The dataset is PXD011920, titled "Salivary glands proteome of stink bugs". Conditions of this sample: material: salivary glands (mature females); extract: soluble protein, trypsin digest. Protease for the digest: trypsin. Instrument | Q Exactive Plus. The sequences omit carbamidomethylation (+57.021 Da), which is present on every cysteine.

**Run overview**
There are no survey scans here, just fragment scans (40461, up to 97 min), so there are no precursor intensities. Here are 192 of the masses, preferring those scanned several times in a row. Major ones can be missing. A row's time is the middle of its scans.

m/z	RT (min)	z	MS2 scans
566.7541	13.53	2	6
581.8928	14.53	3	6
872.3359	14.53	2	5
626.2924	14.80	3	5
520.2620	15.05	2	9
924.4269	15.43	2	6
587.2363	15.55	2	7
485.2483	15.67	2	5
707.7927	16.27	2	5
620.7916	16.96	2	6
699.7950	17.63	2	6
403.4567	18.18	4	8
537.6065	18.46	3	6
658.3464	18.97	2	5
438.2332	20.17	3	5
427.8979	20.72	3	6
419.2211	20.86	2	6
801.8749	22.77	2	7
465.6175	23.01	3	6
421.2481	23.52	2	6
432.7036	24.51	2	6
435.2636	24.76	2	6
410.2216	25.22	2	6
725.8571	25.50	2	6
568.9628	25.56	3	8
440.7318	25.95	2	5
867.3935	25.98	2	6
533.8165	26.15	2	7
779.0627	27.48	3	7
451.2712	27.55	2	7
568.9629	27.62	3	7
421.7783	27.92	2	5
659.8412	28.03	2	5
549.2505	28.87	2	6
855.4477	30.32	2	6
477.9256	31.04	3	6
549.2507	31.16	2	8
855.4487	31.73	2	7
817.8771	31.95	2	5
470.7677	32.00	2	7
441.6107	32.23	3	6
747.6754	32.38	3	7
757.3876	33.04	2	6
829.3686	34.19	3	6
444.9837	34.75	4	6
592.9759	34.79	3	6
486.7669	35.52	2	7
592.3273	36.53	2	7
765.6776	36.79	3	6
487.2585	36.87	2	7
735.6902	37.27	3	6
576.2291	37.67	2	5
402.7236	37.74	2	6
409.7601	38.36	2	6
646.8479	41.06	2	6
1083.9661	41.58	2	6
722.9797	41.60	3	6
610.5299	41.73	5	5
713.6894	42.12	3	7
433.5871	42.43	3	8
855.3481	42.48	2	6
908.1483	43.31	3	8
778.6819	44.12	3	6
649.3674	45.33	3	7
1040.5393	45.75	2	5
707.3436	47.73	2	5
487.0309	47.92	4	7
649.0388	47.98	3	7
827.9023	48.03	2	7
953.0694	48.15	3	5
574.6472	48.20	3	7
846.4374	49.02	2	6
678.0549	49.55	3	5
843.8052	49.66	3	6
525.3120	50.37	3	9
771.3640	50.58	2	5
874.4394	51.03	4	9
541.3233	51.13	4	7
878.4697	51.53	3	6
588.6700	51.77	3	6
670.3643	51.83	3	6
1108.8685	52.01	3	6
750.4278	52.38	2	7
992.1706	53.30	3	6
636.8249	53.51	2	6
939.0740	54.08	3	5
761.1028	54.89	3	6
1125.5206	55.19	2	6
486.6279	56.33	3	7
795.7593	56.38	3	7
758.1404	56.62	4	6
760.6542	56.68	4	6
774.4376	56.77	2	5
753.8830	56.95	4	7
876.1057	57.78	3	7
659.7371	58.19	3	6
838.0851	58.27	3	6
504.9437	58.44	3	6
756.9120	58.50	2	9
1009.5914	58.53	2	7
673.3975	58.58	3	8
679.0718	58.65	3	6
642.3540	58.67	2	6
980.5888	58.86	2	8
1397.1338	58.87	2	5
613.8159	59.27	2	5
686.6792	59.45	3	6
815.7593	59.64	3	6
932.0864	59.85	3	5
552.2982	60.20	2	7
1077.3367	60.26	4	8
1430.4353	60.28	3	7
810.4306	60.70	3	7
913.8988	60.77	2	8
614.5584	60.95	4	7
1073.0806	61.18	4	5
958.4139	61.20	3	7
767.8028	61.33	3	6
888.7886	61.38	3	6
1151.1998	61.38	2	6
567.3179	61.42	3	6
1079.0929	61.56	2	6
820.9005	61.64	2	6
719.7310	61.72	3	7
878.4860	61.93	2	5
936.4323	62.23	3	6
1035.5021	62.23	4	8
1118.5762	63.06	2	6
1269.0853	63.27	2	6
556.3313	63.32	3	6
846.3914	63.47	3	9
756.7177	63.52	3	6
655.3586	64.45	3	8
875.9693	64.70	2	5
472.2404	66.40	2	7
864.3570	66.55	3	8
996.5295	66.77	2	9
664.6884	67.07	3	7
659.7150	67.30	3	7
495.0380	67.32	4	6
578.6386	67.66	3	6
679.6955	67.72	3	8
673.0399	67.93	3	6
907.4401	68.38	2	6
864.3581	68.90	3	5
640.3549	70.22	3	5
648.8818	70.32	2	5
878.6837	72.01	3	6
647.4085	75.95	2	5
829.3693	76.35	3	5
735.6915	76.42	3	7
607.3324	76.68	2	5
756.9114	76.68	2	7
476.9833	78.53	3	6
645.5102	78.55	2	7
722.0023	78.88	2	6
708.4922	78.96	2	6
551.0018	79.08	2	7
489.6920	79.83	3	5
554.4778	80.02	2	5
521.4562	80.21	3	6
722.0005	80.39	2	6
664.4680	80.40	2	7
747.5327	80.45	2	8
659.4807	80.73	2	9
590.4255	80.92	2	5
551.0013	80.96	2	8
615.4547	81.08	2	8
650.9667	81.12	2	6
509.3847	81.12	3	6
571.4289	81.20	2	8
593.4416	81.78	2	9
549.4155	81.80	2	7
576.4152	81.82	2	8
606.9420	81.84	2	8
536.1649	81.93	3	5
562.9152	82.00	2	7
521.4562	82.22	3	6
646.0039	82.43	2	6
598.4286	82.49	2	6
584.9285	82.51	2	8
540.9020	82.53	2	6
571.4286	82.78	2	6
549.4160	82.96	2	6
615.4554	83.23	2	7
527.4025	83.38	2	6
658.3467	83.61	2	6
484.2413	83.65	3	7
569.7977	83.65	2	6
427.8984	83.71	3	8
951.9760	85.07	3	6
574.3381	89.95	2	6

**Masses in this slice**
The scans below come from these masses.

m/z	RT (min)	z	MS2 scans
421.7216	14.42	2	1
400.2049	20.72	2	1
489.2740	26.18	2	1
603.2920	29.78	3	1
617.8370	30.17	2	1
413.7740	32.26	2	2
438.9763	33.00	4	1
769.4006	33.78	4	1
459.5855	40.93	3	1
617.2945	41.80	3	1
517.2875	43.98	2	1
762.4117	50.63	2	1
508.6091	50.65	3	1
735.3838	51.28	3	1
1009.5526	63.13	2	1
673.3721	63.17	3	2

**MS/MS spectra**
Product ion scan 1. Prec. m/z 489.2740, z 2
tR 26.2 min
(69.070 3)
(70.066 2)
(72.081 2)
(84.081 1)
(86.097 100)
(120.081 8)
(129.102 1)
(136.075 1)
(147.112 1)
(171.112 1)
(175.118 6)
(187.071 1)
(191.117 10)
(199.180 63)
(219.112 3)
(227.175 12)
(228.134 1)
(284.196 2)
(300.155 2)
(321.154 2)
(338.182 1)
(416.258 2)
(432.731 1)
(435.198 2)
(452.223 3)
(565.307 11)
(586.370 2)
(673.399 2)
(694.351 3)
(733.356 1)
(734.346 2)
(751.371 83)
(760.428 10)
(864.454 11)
Peptide call: IIGELNYR
Match probability: 50%
Alternative assignments: LLGEINYR (50%)
Peak assignments, taking the likeliest candidate: 86.097 L/I immonium; 136.075 Y immonium; 171.112 int. IG; 175.118 y1; 187.071 int. GE; 199.180 a2; 227.175 b2; 228.134 int. LN; 284.196 b3; 300.155 int. IGE; 321.154 y2-NH3; 338.182 y2; 432.731 y7²⁺; 435.198 y3-NH3; 452.223 y3; 565.307 y4; 694.351 y5; 733.356 y6-H2O; 734.346 y6-NH3; 751.371 y6; 864.454 y7

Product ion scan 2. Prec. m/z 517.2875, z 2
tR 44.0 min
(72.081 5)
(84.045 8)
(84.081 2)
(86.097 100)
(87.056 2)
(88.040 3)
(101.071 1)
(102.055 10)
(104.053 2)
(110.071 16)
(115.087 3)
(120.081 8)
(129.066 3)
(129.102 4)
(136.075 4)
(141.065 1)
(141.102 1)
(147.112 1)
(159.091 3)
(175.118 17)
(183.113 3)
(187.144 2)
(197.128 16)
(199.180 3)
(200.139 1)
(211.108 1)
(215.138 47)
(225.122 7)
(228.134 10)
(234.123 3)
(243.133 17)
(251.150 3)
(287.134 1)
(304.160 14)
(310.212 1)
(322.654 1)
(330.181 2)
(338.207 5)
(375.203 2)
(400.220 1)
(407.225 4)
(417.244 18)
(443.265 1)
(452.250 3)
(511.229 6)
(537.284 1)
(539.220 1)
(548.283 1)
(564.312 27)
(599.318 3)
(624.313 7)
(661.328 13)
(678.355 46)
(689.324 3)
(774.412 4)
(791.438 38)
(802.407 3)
Peptide call: ELLNFLER
Match probability: 99%
Peak assignments: 84.045 E-H2O immonium; 86.097 L/I immonium; 87.056 N immonium; 102.055 a1; 120.081 F immonium; 175.118 y1; 200.139 int. LN-CO; 215.138 a2; 225.122 b2-H2O; 228.134 int. LN; 243.133 b2; 287.134 y2-NH3; 304.160 y2; 338.207 b3-H2O; 375.203 int. LNF; 400.220 y3-NH3; 417.244 y3; 452.250 b4-H2O; 564.312 y4; 599.318 b5-H2O; 661.328 y5-NH3; 678.355 y5; 774.412 y6-NH3; 791.438 y6

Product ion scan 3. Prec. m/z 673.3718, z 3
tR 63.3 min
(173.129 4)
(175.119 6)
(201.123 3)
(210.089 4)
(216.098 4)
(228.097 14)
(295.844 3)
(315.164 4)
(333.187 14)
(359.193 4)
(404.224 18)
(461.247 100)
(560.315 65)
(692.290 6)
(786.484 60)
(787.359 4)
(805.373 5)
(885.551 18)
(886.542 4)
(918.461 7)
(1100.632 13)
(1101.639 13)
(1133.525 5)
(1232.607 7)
Peptide call: ASSLSMDIISQVILVGAGTR
Match probability: 99%
Peak assignments: 173.129 int. SL-CO; 175.119 y1; 201.123 int. SL; 216.098 int. SQ; 228.097 b3-H2O; 315.164 int. SQV; 333.187 y3; 359.193 b4; 404.224 y4; 461.247 y5; 560.315 y6; 692.290 b7; 786.484 y8; 787.359 b8-H2O; 805.373 b8; 885.551 y9; 918.461 b9; 1100.632 y11; 1101.639 y11 13C; 1232.607 b12

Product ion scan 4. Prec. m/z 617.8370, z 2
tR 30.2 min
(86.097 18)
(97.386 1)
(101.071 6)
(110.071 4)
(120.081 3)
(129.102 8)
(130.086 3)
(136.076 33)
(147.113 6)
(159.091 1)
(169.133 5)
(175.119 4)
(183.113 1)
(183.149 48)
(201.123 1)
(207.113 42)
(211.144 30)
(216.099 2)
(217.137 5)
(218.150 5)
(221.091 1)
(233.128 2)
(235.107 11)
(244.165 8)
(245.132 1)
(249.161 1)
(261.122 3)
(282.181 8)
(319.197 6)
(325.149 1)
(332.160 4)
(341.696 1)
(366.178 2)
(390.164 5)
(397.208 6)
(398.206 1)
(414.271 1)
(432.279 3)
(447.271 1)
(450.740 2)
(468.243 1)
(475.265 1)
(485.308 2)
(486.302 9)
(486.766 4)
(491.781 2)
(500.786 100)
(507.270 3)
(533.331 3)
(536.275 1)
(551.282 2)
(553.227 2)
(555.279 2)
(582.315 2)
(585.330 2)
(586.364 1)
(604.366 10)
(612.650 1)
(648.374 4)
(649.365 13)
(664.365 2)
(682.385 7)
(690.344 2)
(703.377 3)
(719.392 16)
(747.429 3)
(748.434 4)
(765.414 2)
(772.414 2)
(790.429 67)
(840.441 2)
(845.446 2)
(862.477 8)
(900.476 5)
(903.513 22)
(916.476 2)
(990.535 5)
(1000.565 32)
Peptide call: AYPLADATLTAK
Match probability: 99%
Peak assignments: 86.097 L/I immonium; 129.102 y1-H2O; 130.086 y1-NH3; 136.076 Y immonium; 147.113 y1; 183.149 int. PL-CO; 201.123 y2-NH3; 207.113 a2; 211.144 int. PL; 218.150 y2; 233.128 int. YP-CO; 235.107 b2; 261.122 int. YP; 282.181 int. PLA; 319.197 y3; 332.160 b3; 397.208 int. PLAD; 414.271 y4-H2O; 432.279 y4; 468.243 int. PLADA; 491.781 y10-H2O²⁺; 500.786 y10²⁺; 533.331 y5; 582.315 y11²⁺; 604.366 y6; 719.392 y7; 772.414 y8-H2O; 790.429 y8; 903.513 y9; 916.476 b9; 1000.565 y10

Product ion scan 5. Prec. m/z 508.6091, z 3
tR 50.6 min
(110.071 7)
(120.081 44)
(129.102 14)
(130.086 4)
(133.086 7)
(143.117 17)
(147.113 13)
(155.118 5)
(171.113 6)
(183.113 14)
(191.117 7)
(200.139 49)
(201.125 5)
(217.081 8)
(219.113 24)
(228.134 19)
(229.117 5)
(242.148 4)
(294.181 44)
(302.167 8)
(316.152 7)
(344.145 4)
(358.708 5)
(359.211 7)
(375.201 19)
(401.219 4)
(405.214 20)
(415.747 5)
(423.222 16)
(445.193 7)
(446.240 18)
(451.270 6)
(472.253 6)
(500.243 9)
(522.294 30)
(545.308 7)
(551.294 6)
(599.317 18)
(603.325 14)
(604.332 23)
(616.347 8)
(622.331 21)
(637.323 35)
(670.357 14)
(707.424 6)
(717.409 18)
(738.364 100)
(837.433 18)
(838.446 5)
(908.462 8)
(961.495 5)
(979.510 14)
Peptide call: NLFAVAAVTDVEFK
Match probability: 99%
Peak assignments: 120.081 F immonium; 129.102 y1-H2O; 130.086 y1-NH3; 143.117 int. AV-CO; 147.113 y1; 171.113 int. AV; 183.113 int. VT-H2O; 191.117 int. FA-CO; 200.139 a2; 201.125 int. VT; 217.081 int. TD; 219.113 int. FA; 228.134 b2; 229.117 int. VE; 242.148 int. AVA; 294.181 y2; 316.152 int. VTD; 344.145 int. DVE; 375.201 b3; 405.214 y3-H2O; 423.222 y3; 445.193 int. TDVE; 446.240 b4; 522.294 y4; 545.308 b5; 599.317 b6-NH3; 616.347 b6; 637.323 y5; 670.357 b7-NH3; 738.364 y6; 837.433 y7; 908.462 y8; 961.495 y9-H2O; 979.510 y9

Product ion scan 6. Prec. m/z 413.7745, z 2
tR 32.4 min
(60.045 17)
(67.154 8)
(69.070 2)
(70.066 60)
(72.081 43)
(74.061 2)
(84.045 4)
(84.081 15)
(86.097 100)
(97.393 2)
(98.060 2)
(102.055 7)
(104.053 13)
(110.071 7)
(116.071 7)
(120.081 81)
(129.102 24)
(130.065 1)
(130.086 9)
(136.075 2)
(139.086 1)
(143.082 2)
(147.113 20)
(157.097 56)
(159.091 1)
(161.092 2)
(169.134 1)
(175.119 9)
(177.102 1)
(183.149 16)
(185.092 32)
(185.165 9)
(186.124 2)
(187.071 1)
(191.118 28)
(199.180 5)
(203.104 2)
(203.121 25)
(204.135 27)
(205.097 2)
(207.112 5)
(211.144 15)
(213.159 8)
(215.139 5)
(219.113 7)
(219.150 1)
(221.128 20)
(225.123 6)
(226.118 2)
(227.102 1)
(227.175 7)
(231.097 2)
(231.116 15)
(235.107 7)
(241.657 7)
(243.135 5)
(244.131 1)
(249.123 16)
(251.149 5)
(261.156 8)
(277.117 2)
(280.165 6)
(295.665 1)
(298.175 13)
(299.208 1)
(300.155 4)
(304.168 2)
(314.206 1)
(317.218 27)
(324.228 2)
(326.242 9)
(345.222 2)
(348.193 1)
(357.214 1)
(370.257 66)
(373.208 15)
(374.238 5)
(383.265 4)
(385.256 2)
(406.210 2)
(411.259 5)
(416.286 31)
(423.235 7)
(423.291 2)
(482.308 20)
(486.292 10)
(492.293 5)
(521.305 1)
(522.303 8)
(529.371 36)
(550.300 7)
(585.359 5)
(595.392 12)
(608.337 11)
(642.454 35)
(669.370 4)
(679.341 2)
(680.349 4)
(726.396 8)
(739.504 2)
Peptide call: SPLLVLGK
Match probability: 99%
Peak assignments: 60.045 a1; 70.066 P immonium; 72.081 V immonium; 84.081 K-NH3 immonium; 86.097 L/I immonium; 129.102 y1-H2O; 130.086 y1-NH3; 147.113 y1; 157.097 a2; 183.149 int. PL-CO; 185.092 b2; 185.165 int. LV-CO; 186.124 y2-H2O; 199.180 int. LL-CO; 204.135 y2; 211.144 int. PL; 213.159 int. LV; 227.175 int. LL; 280.165 b3-H2O; 298.175 b3; 299.208 y3-H2O; 317.218 y3; 324.228 int. PLL; 326.242 int. LLV; 370.257 y7²⁺; 383.265 a4; 411.259 b4; 416.286 y4; 529.371 y5; 642.454 y6; 739.504 y7

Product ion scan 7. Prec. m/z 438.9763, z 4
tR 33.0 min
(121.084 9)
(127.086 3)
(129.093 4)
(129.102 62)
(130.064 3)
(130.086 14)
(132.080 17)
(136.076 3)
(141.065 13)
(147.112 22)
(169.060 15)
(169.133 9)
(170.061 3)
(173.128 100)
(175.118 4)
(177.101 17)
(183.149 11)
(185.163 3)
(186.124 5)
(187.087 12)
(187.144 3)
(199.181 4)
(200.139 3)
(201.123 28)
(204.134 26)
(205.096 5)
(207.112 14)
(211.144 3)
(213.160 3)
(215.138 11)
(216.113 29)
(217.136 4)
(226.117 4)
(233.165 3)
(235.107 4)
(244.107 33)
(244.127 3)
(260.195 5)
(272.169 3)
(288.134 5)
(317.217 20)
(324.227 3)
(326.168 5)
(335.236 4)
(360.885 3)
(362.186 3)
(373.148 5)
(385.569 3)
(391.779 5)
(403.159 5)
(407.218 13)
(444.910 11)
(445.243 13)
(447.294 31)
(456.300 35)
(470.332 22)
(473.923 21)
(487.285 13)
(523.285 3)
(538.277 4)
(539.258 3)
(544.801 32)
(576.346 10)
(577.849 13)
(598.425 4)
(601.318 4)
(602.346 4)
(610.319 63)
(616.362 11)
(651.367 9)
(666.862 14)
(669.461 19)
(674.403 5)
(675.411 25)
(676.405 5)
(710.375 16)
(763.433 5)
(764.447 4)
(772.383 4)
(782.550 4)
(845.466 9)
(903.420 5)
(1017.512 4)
Peptide call: EGFSLMDKDKDGILGK
Match probability: 99%
Peak assignments: 129.102 y1-H2O; 130.086 y1-NH3; 147.112 y1; 169.060 b2-H2O; 170.061 b2-H2O 13C; 186.124 y2-H2O; 204.134 y2; 317.217 y3; 403.159 b4-H2O; 407.218 y11³⁺; 444.910 y12³⁺; 445.243 y12³⁺ 13C; 473.923 y13³⁺; 487.285 y9²⁺; 544.801 y10²⁺; 601.318 y11-H2O²⁺; 602.346 y6; 610.319 y11²⁺; 666.862 y12²⁺; 710.375 y13²⁺; 845.466 y8

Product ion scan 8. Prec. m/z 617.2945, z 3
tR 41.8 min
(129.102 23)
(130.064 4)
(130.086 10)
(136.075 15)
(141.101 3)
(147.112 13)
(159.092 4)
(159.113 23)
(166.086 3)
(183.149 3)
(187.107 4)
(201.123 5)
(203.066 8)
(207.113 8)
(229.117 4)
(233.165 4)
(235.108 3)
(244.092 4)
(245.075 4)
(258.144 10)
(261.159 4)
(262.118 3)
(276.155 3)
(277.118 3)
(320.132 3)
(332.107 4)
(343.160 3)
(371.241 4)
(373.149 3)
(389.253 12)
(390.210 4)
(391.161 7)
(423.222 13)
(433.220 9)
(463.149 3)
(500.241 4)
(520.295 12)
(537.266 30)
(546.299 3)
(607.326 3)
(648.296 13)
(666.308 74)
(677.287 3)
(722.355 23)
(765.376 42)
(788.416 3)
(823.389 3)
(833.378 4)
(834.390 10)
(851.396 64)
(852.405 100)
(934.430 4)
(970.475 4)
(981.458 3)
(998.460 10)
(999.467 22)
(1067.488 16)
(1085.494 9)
Peptide call: KFIMSDEFSVENFEK
Match probability: 99%
Peak assignments: 129.102 y1-H2O; 130.086 y1-NH3; 147.112 y1; 159.113 int. SV-CO; 187.107 int. SV; 201.123 int. VE-CO; 203.066 int. SD; 207.113 int. FS-CO; 229.117 int. VE; 233.165 int. FI-CO; 235.108 int. FS; 244.092 int. EN; 245.075 int. DE; 258.144 y2-H2O; 261.159 int. FI; 262.118 int. NF; 276.155 y2; 277.118 int. EF; 332.107 int. SDE; 343.160 int. VEN; 371.241 b3-H2O; 373.149 int. ENF-H2O; 389.253 b3; 391.161 int. ENF; 423.222 y3; 463.149 int. MSDE; 500.241 y8²⁺; 520.295 b4; 537.266 y4; 607.326 b5; 648.296 y5-H2O; 666.308 y5; 722.355 b6; 765.376 y6; 833.378 b7-H2O; 834.390 y7-H2O; 851.396 b7; 852.405 y7; 998.460 b8; 999.467 y8; 1067.488 b9-H2O; 1085.494 b9

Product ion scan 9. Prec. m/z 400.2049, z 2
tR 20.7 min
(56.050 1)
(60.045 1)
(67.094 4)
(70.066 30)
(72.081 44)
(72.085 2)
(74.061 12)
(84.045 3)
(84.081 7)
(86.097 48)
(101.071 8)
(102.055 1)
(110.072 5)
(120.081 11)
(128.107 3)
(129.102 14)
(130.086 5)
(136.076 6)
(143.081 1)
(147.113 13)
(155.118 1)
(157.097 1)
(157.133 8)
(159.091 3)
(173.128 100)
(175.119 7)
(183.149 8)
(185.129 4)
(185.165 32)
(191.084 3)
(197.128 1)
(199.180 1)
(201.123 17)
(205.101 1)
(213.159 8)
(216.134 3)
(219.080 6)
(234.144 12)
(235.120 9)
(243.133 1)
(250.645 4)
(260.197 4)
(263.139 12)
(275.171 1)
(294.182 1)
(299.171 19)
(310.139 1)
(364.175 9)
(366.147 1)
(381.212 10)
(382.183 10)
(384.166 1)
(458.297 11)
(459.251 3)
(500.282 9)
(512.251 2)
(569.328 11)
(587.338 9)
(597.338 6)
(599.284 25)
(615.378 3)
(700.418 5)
Peptide call: TVSMFSK
Match probability: 95%
Peak assignments: 60.045 S immonium; 72.081 V immonium; 74.061 a1; 84.081 K-NH3 immonium; 120.081 F immonium; 129.102 y1-H2O; 130.086 y1-NH3; 147.113 y1; 173.128 a2; 191.084 int. SM-CO; 201.123 b2; 216.134 y2-H2O; 219.080 int. SM; 234.144 y2; 366.147 int. SMF; 381.212 y3; 512.251 y4; 599.284 y5

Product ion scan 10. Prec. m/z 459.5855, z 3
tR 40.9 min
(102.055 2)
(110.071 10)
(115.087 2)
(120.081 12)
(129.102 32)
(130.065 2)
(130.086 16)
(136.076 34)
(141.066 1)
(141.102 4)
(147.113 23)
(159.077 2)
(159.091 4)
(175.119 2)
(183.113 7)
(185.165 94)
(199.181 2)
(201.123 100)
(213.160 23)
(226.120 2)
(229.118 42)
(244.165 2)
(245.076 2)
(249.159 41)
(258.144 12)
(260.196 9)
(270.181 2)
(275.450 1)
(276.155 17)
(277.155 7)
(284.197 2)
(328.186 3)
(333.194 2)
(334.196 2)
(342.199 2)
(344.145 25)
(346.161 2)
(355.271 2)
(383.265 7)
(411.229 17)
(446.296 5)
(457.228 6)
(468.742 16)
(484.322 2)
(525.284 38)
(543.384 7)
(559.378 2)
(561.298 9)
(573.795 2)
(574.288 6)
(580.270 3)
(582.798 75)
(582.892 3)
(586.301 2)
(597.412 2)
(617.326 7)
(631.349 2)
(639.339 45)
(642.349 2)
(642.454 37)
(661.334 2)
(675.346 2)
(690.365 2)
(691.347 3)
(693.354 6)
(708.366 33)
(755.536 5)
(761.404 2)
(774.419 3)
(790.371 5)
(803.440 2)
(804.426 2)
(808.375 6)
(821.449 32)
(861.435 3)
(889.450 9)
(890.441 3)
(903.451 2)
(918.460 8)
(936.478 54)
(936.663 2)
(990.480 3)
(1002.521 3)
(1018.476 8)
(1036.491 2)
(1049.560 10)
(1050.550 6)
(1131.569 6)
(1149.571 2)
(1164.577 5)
Peptide call: VLDLDLFREEK
Match probability: 99%
Peak assignments: 102.055 E immonium; 120.081 F immonium; 129.102 y1-H2O; 130.086 y1-NH3; 147.113 y1; 185.165 a2; 201.123 int. LD-CO; 213.160 b2; 229.118 int. LD; 258.144 y2-H2O; 276.155 y2; 328.186 b3; 344.145 int. DLD; 411.229 y6²⁺; 457.228 int. LDLD; 468.742 y7²⁺; 525.284 y8²⁺; 561.298 y4; 573.795 y9-H2O²⁺; 574.288 y9-NH3²⁺; 582.798 y9²⁺; 639.339 y10²⁺; 708.366 y5; 803.440 y6-H2O; 804.426 y6-NH3; 821.449 y6; 918.460 y7-H2O; 936.478 y7; 1049.560 y8

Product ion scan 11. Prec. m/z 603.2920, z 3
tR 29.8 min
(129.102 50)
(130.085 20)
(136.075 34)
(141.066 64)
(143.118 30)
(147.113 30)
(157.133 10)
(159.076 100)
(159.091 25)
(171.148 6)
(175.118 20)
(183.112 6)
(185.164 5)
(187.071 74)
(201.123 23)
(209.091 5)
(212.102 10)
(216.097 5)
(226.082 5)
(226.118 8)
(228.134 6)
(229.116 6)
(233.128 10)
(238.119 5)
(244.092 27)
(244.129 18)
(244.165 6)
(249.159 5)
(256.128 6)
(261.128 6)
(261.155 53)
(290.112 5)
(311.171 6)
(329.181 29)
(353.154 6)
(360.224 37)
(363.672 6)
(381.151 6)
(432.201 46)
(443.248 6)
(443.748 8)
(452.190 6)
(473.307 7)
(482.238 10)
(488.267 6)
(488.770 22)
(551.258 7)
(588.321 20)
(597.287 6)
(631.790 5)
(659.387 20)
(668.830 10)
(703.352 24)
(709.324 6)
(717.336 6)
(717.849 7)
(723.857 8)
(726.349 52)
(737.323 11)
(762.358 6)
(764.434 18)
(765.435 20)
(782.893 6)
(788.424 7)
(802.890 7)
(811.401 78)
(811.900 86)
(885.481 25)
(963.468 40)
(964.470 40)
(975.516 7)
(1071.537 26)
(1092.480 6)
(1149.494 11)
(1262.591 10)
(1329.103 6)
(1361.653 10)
Peptide call: GEGIDAGHGEPEWIVNK
Match probability: 99%
Peak assignments: 129.102 y1-H2O; 130.085 y1-NH3; 147.113 y1; 159.076 a2; 159.091 W immonium; 187.071 b2; 201.123 int. ID-CO; 216.097 a3; 226.082 b3-H2O; 229.116 int. ID; 244.092 b3; 244.129 y2-NH3; 261.155 y2; 360.224 y3; 381.151 int. DAGH; 443.248 y7²⁺; 473.307 y4; 597.287 precursor-H2O³⁺; 659.387 y5; 668.830 y12²⁺; 709.324 a8; 717.336 y13-H2O²⁺; 726.349 y13²⁺; 737.323 b8; 782.893 y14²⁺; 788.424 y6; 802.890 y15-NH3²⁺; 811.401 y15²⁺; 811.900 y15²⁺ 13C; 885.481 y7; 1071.537 y9

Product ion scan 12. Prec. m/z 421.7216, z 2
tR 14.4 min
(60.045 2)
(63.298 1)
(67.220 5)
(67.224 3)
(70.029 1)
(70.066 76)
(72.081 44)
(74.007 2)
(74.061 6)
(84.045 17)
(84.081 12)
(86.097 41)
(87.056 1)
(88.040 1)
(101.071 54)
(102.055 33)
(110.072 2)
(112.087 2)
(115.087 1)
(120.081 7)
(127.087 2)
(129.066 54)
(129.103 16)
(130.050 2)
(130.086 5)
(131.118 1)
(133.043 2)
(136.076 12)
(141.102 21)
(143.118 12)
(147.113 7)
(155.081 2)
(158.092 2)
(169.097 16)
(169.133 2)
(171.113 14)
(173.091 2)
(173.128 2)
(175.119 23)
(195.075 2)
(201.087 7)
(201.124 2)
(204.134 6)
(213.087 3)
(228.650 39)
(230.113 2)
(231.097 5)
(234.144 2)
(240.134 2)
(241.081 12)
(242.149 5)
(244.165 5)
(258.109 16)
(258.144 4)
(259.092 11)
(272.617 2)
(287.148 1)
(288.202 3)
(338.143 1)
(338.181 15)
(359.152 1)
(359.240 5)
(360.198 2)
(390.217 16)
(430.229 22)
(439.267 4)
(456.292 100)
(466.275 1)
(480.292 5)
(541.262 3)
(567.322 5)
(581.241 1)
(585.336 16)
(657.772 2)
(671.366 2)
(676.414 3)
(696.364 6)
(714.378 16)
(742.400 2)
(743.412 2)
Peptide call: GAEEPAIR
Match probability: 95%
Peak assignments: 70.066 P immonium; 84.045 E-H2O immonium; 86.097 L/I immonium; 101.071 a2; 102.055 E immonium; 112.087 R-NH3 immonium; 129.066 b2; 141.102 int. PA-CO; 158.092 y1-NH3; 169.097 int. PA; 173.091 int. AE-CO; 175.119 y1; 201.087 int. AE; 228.650 y4²⁺; 230.113 a3; 231.097 int. EE-CO; 241.081 int. EE-H2O; 258.109 b3; 259.092 int. EE; 288.202 y2; 359.240 y3; 439.267 y4-NH3; 456.292 y4; 567.322 y5-H2O; 585.336 y5; 696.364 y6-H2O; 714.378 y6

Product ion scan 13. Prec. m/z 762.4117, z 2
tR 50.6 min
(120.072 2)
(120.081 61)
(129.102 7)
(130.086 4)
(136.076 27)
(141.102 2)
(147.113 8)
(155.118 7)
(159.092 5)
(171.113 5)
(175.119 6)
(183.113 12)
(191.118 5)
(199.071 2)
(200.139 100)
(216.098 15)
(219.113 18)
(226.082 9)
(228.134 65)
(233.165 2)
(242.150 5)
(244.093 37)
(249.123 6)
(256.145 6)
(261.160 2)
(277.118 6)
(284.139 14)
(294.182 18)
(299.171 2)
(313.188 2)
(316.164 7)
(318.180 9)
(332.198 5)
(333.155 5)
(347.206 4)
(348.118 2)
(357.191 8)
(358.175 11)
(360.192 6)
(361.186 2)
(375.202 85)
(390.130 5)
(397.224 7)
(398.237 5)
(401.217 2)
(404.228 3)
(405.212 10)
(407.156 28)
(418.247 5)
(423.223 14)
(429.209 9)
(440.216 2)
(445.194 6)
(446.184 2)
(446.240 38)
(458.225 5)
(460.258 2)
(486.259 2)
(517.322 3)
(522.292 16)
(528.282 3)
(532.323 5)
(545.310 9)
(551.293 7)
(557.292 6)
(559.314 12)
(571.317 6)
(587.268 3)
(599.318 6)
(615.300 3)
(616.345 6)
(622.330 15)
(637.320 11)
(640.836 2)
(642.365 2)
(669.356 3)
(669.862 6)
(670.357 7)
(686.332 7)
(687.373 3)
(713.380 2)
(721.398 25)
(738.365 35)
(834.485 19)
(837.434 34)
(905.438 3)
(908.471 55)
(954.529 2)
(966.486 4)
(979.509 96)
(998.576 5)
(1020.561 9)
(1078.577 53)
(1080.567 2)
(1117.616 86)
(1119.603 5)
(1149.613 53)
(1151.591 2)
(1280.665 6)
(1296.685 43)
Same neutral mass as scan 5, at another charge and at about the same time. The peaks in common include scan 5's y2, y3, y4, y5, y6, y7, y8 and y9.
Peptide call: NLFAVAAVTDVEFK
Match probability: 99%
Peak assignments: 120.081 F immonium; 129.102 y1-H2O; 130.086 y1-NH3; 147.113 y1; 171.113 int. AV; 191.118 int. FA-CO; 200.139 a2; 219.113 int. FA; 228.134 b2; 233.165 int. LF-CO; 242.150 int. AVA; 249.123 int. EF-CO; 261.160 int. LF; 277.118 int. EF; 294.182 y2; 313.188 int. AVAA; 318.180 int. FAV; 332.198 int. LFA; 347.206 a3; 357.191 b3-H2O; 358.175 b3-NH3; 375.202 b3; 405.212 y3-H2O; 418.247 a4; 423.223 y3; 429.209 b4-NH3; 445.194 int. TDVE; 446.240 b4; 522.292 y4; 528.282 b5-NH3; 545.310 b5; 599.318 b6-NH3; 616.345 b6; 637.320 y5; 670.357 b7-NH3; 738.365 y6; 837.434 y7; 908.471 y8; 979.509 y9; 1078.577 y10; 1149.613 y11; 1296.685 y12

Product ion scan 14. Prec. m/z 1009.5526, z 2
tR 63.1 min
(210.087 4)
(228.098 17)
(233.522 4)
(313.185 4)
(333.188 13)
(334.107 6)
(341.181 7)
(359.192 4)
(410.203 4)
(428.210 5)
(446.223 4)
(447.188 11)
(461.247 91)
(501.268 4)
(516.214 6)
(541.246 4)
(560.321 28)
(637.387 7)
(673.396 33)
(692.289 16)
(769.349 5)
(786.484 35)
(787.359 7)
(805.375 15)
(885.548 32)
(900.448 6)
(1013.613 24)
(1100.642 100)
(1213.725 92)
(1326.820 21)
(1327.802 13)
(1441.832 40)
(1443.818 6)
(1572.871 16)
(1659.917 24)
The same neutral mass as scan 3, at another charge and at about the same time. The peaks in common include that scan's b7, b8, y3, y5, y6, y8, y9 and y11.
Peptide call: ASSLSMDIISQVILVGAGTR
Match probability: 99%
Peak assignments: 228.098 b3-H2O; 333.188 y3; 334.107 int. SMD; 341.181 b4-H2O; 359.192 b4; 428.210 b5-H2O; 446.223 b5; 447.188 int. LSMD; 461.247 y5; 560.321 y6; 673.396 y7; 692.289 b7; 786.484 y8; 787.359 b8-H2O; 805.375 b8; 885.548 y9; 900.448 b9-H2O; 1013.613 y10; 1100.642 y11; 1213.725 y12; 1326.820 y13; 1441.832 y14; 1572.871 y15; 1659.917 y16

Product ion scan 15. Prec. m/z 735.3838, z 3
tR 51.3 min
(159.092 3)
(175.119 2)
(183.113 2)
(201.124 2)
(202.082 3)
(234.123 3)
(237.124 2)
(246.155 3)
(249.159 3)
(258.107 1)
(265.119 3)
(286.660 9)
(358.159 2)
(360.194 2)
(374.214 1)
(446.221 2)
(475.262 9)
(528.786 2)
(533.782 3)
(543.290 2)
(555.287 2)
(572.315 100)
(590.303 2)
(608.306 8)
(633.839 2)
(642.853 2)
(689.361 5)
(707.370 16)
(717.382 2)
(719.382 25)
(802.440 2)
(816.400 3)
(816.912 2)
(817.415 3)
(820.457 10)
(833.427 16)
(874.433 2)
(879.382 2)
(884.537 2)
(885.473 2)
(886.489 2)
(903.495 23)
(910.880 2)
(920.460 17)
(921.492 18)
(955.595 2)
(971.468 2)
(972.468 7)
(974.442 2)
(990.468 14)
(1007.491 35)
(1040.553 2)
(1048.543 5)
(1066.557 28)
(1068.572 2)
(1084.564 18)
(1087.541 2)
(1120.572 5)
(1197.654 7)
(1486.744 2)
Peptide call: EEVLHVLTYISSNFPTQAR
Match probability: 99%
Peak assignments: 175.119 y1; 183.113 int. IS-H2O; 201.124 int. IS; 202.082 int. SN; 237.124 int. TY-CO; 246.155 y2; 265.119 int. TY; 286.660 y5²⁺; 358.159 b3; 360.194 y6²⁺; 374.214 y3; 475.262 y4; 533.782 b9-H2O²⁺; 555.287 y5-NH3; 572.315 y5; 608.306 b5; 633.839 b11-H2O²⁺; 642.853 b11²⁺; 689.361 b6-H2O; 707.370 b6; 719.382 y6; 802.440 b7-H2O; 816.400 y7-NH3; 816.912 b14²⁺; 817.415 b14²⁺ 13C; 820.457 b7; 833.427 y7; 903.495 b8-H2O; 920.460 y8; 921.492 b8; 971.468 b17-NH3²⁺; 990.468 y9-NH3; 1007.491 y9; 1066.557 b9-H2O; 1084.564 b9; 1120.572 y10; 1197.654 b10

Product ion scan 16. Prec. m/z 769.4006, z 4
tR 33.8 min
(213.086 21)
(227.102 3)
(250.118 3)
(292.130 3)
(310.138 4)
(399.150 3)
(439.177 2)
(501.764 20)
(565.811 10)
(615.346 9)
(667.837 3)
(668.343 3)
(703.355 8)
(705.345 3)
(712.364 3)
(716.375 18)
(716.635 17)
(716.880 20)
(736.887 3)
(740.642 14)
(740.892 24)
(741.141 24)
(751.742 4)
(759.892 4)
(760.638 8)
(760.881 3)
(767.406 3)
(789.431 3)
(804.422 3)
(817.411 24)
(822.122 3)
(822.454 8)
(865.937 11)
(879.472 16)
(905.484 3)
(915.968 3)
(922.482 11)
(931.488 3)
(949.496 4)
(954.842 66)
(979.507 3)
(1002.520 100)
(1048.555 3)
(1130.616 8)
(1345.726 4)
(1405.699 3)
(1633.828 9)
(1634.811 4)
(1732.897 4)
Peptide call: DPPEGDVIRPQNVEAIDVKPTVNTESVR
Match probability: 90%
Peak assignments: 213.086 b2; 227.102 int. PE; 292.130 b3-H2O; 310.138 b3; 399.150 int. PEGD; 439.177 b4; 501.764 y9²⁺; 565.811 y10²⁺; 615.346 y11²⁺; 705.345 y6; 716.375 y26⁴⁺; 740.642 y27⁴⁺; 740.892 y27⁴⁺ 13C; 741.141 y27⁴⁺ 13C2; 804.422 y7; 822.122 y22³⁺; 822.454 y22³⁺ 13C; 865.937 b16²⁺; 879.472 y24³⁺; 922.482 y25³⁺; 954.842 y26³⁺; 1002.520 y9; 1048.555 y19²⁺; 1130.616 y10

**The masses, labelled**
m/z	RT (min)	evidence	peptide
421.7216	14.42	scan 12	GAEEPAIR
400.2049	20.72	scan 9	TVSMFSK
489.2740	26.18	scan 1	IIGELNYR (I or L uncertain)
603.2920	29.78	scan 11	GEGIDAGHGEPEWIVNK
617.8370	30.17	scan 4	AYPLADATLTAK
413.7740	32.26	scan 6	SPLLVLGK
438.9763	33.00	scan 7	EGFSLMDKDKDGILGK
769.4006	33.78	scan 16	DPPEGDVIRPQNVEAIDVKPTVNTESVR
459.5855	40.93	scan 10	VLDLDLFREEK
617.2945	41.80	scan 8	KFIMSDEFSVENFEK
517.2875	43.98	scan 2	ELLNFLER
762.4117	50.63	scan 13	NLFAVAAVTDVEFK
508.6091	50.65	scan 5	NLFAVAAVTDVEFK
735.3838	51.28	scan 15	EEVLHVLTYISSNFPTQAR
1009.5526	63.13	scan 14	ASSLSMDIISQVILVGAGTR
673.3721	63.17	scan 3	ASSLSMDIISQVILVGAGTR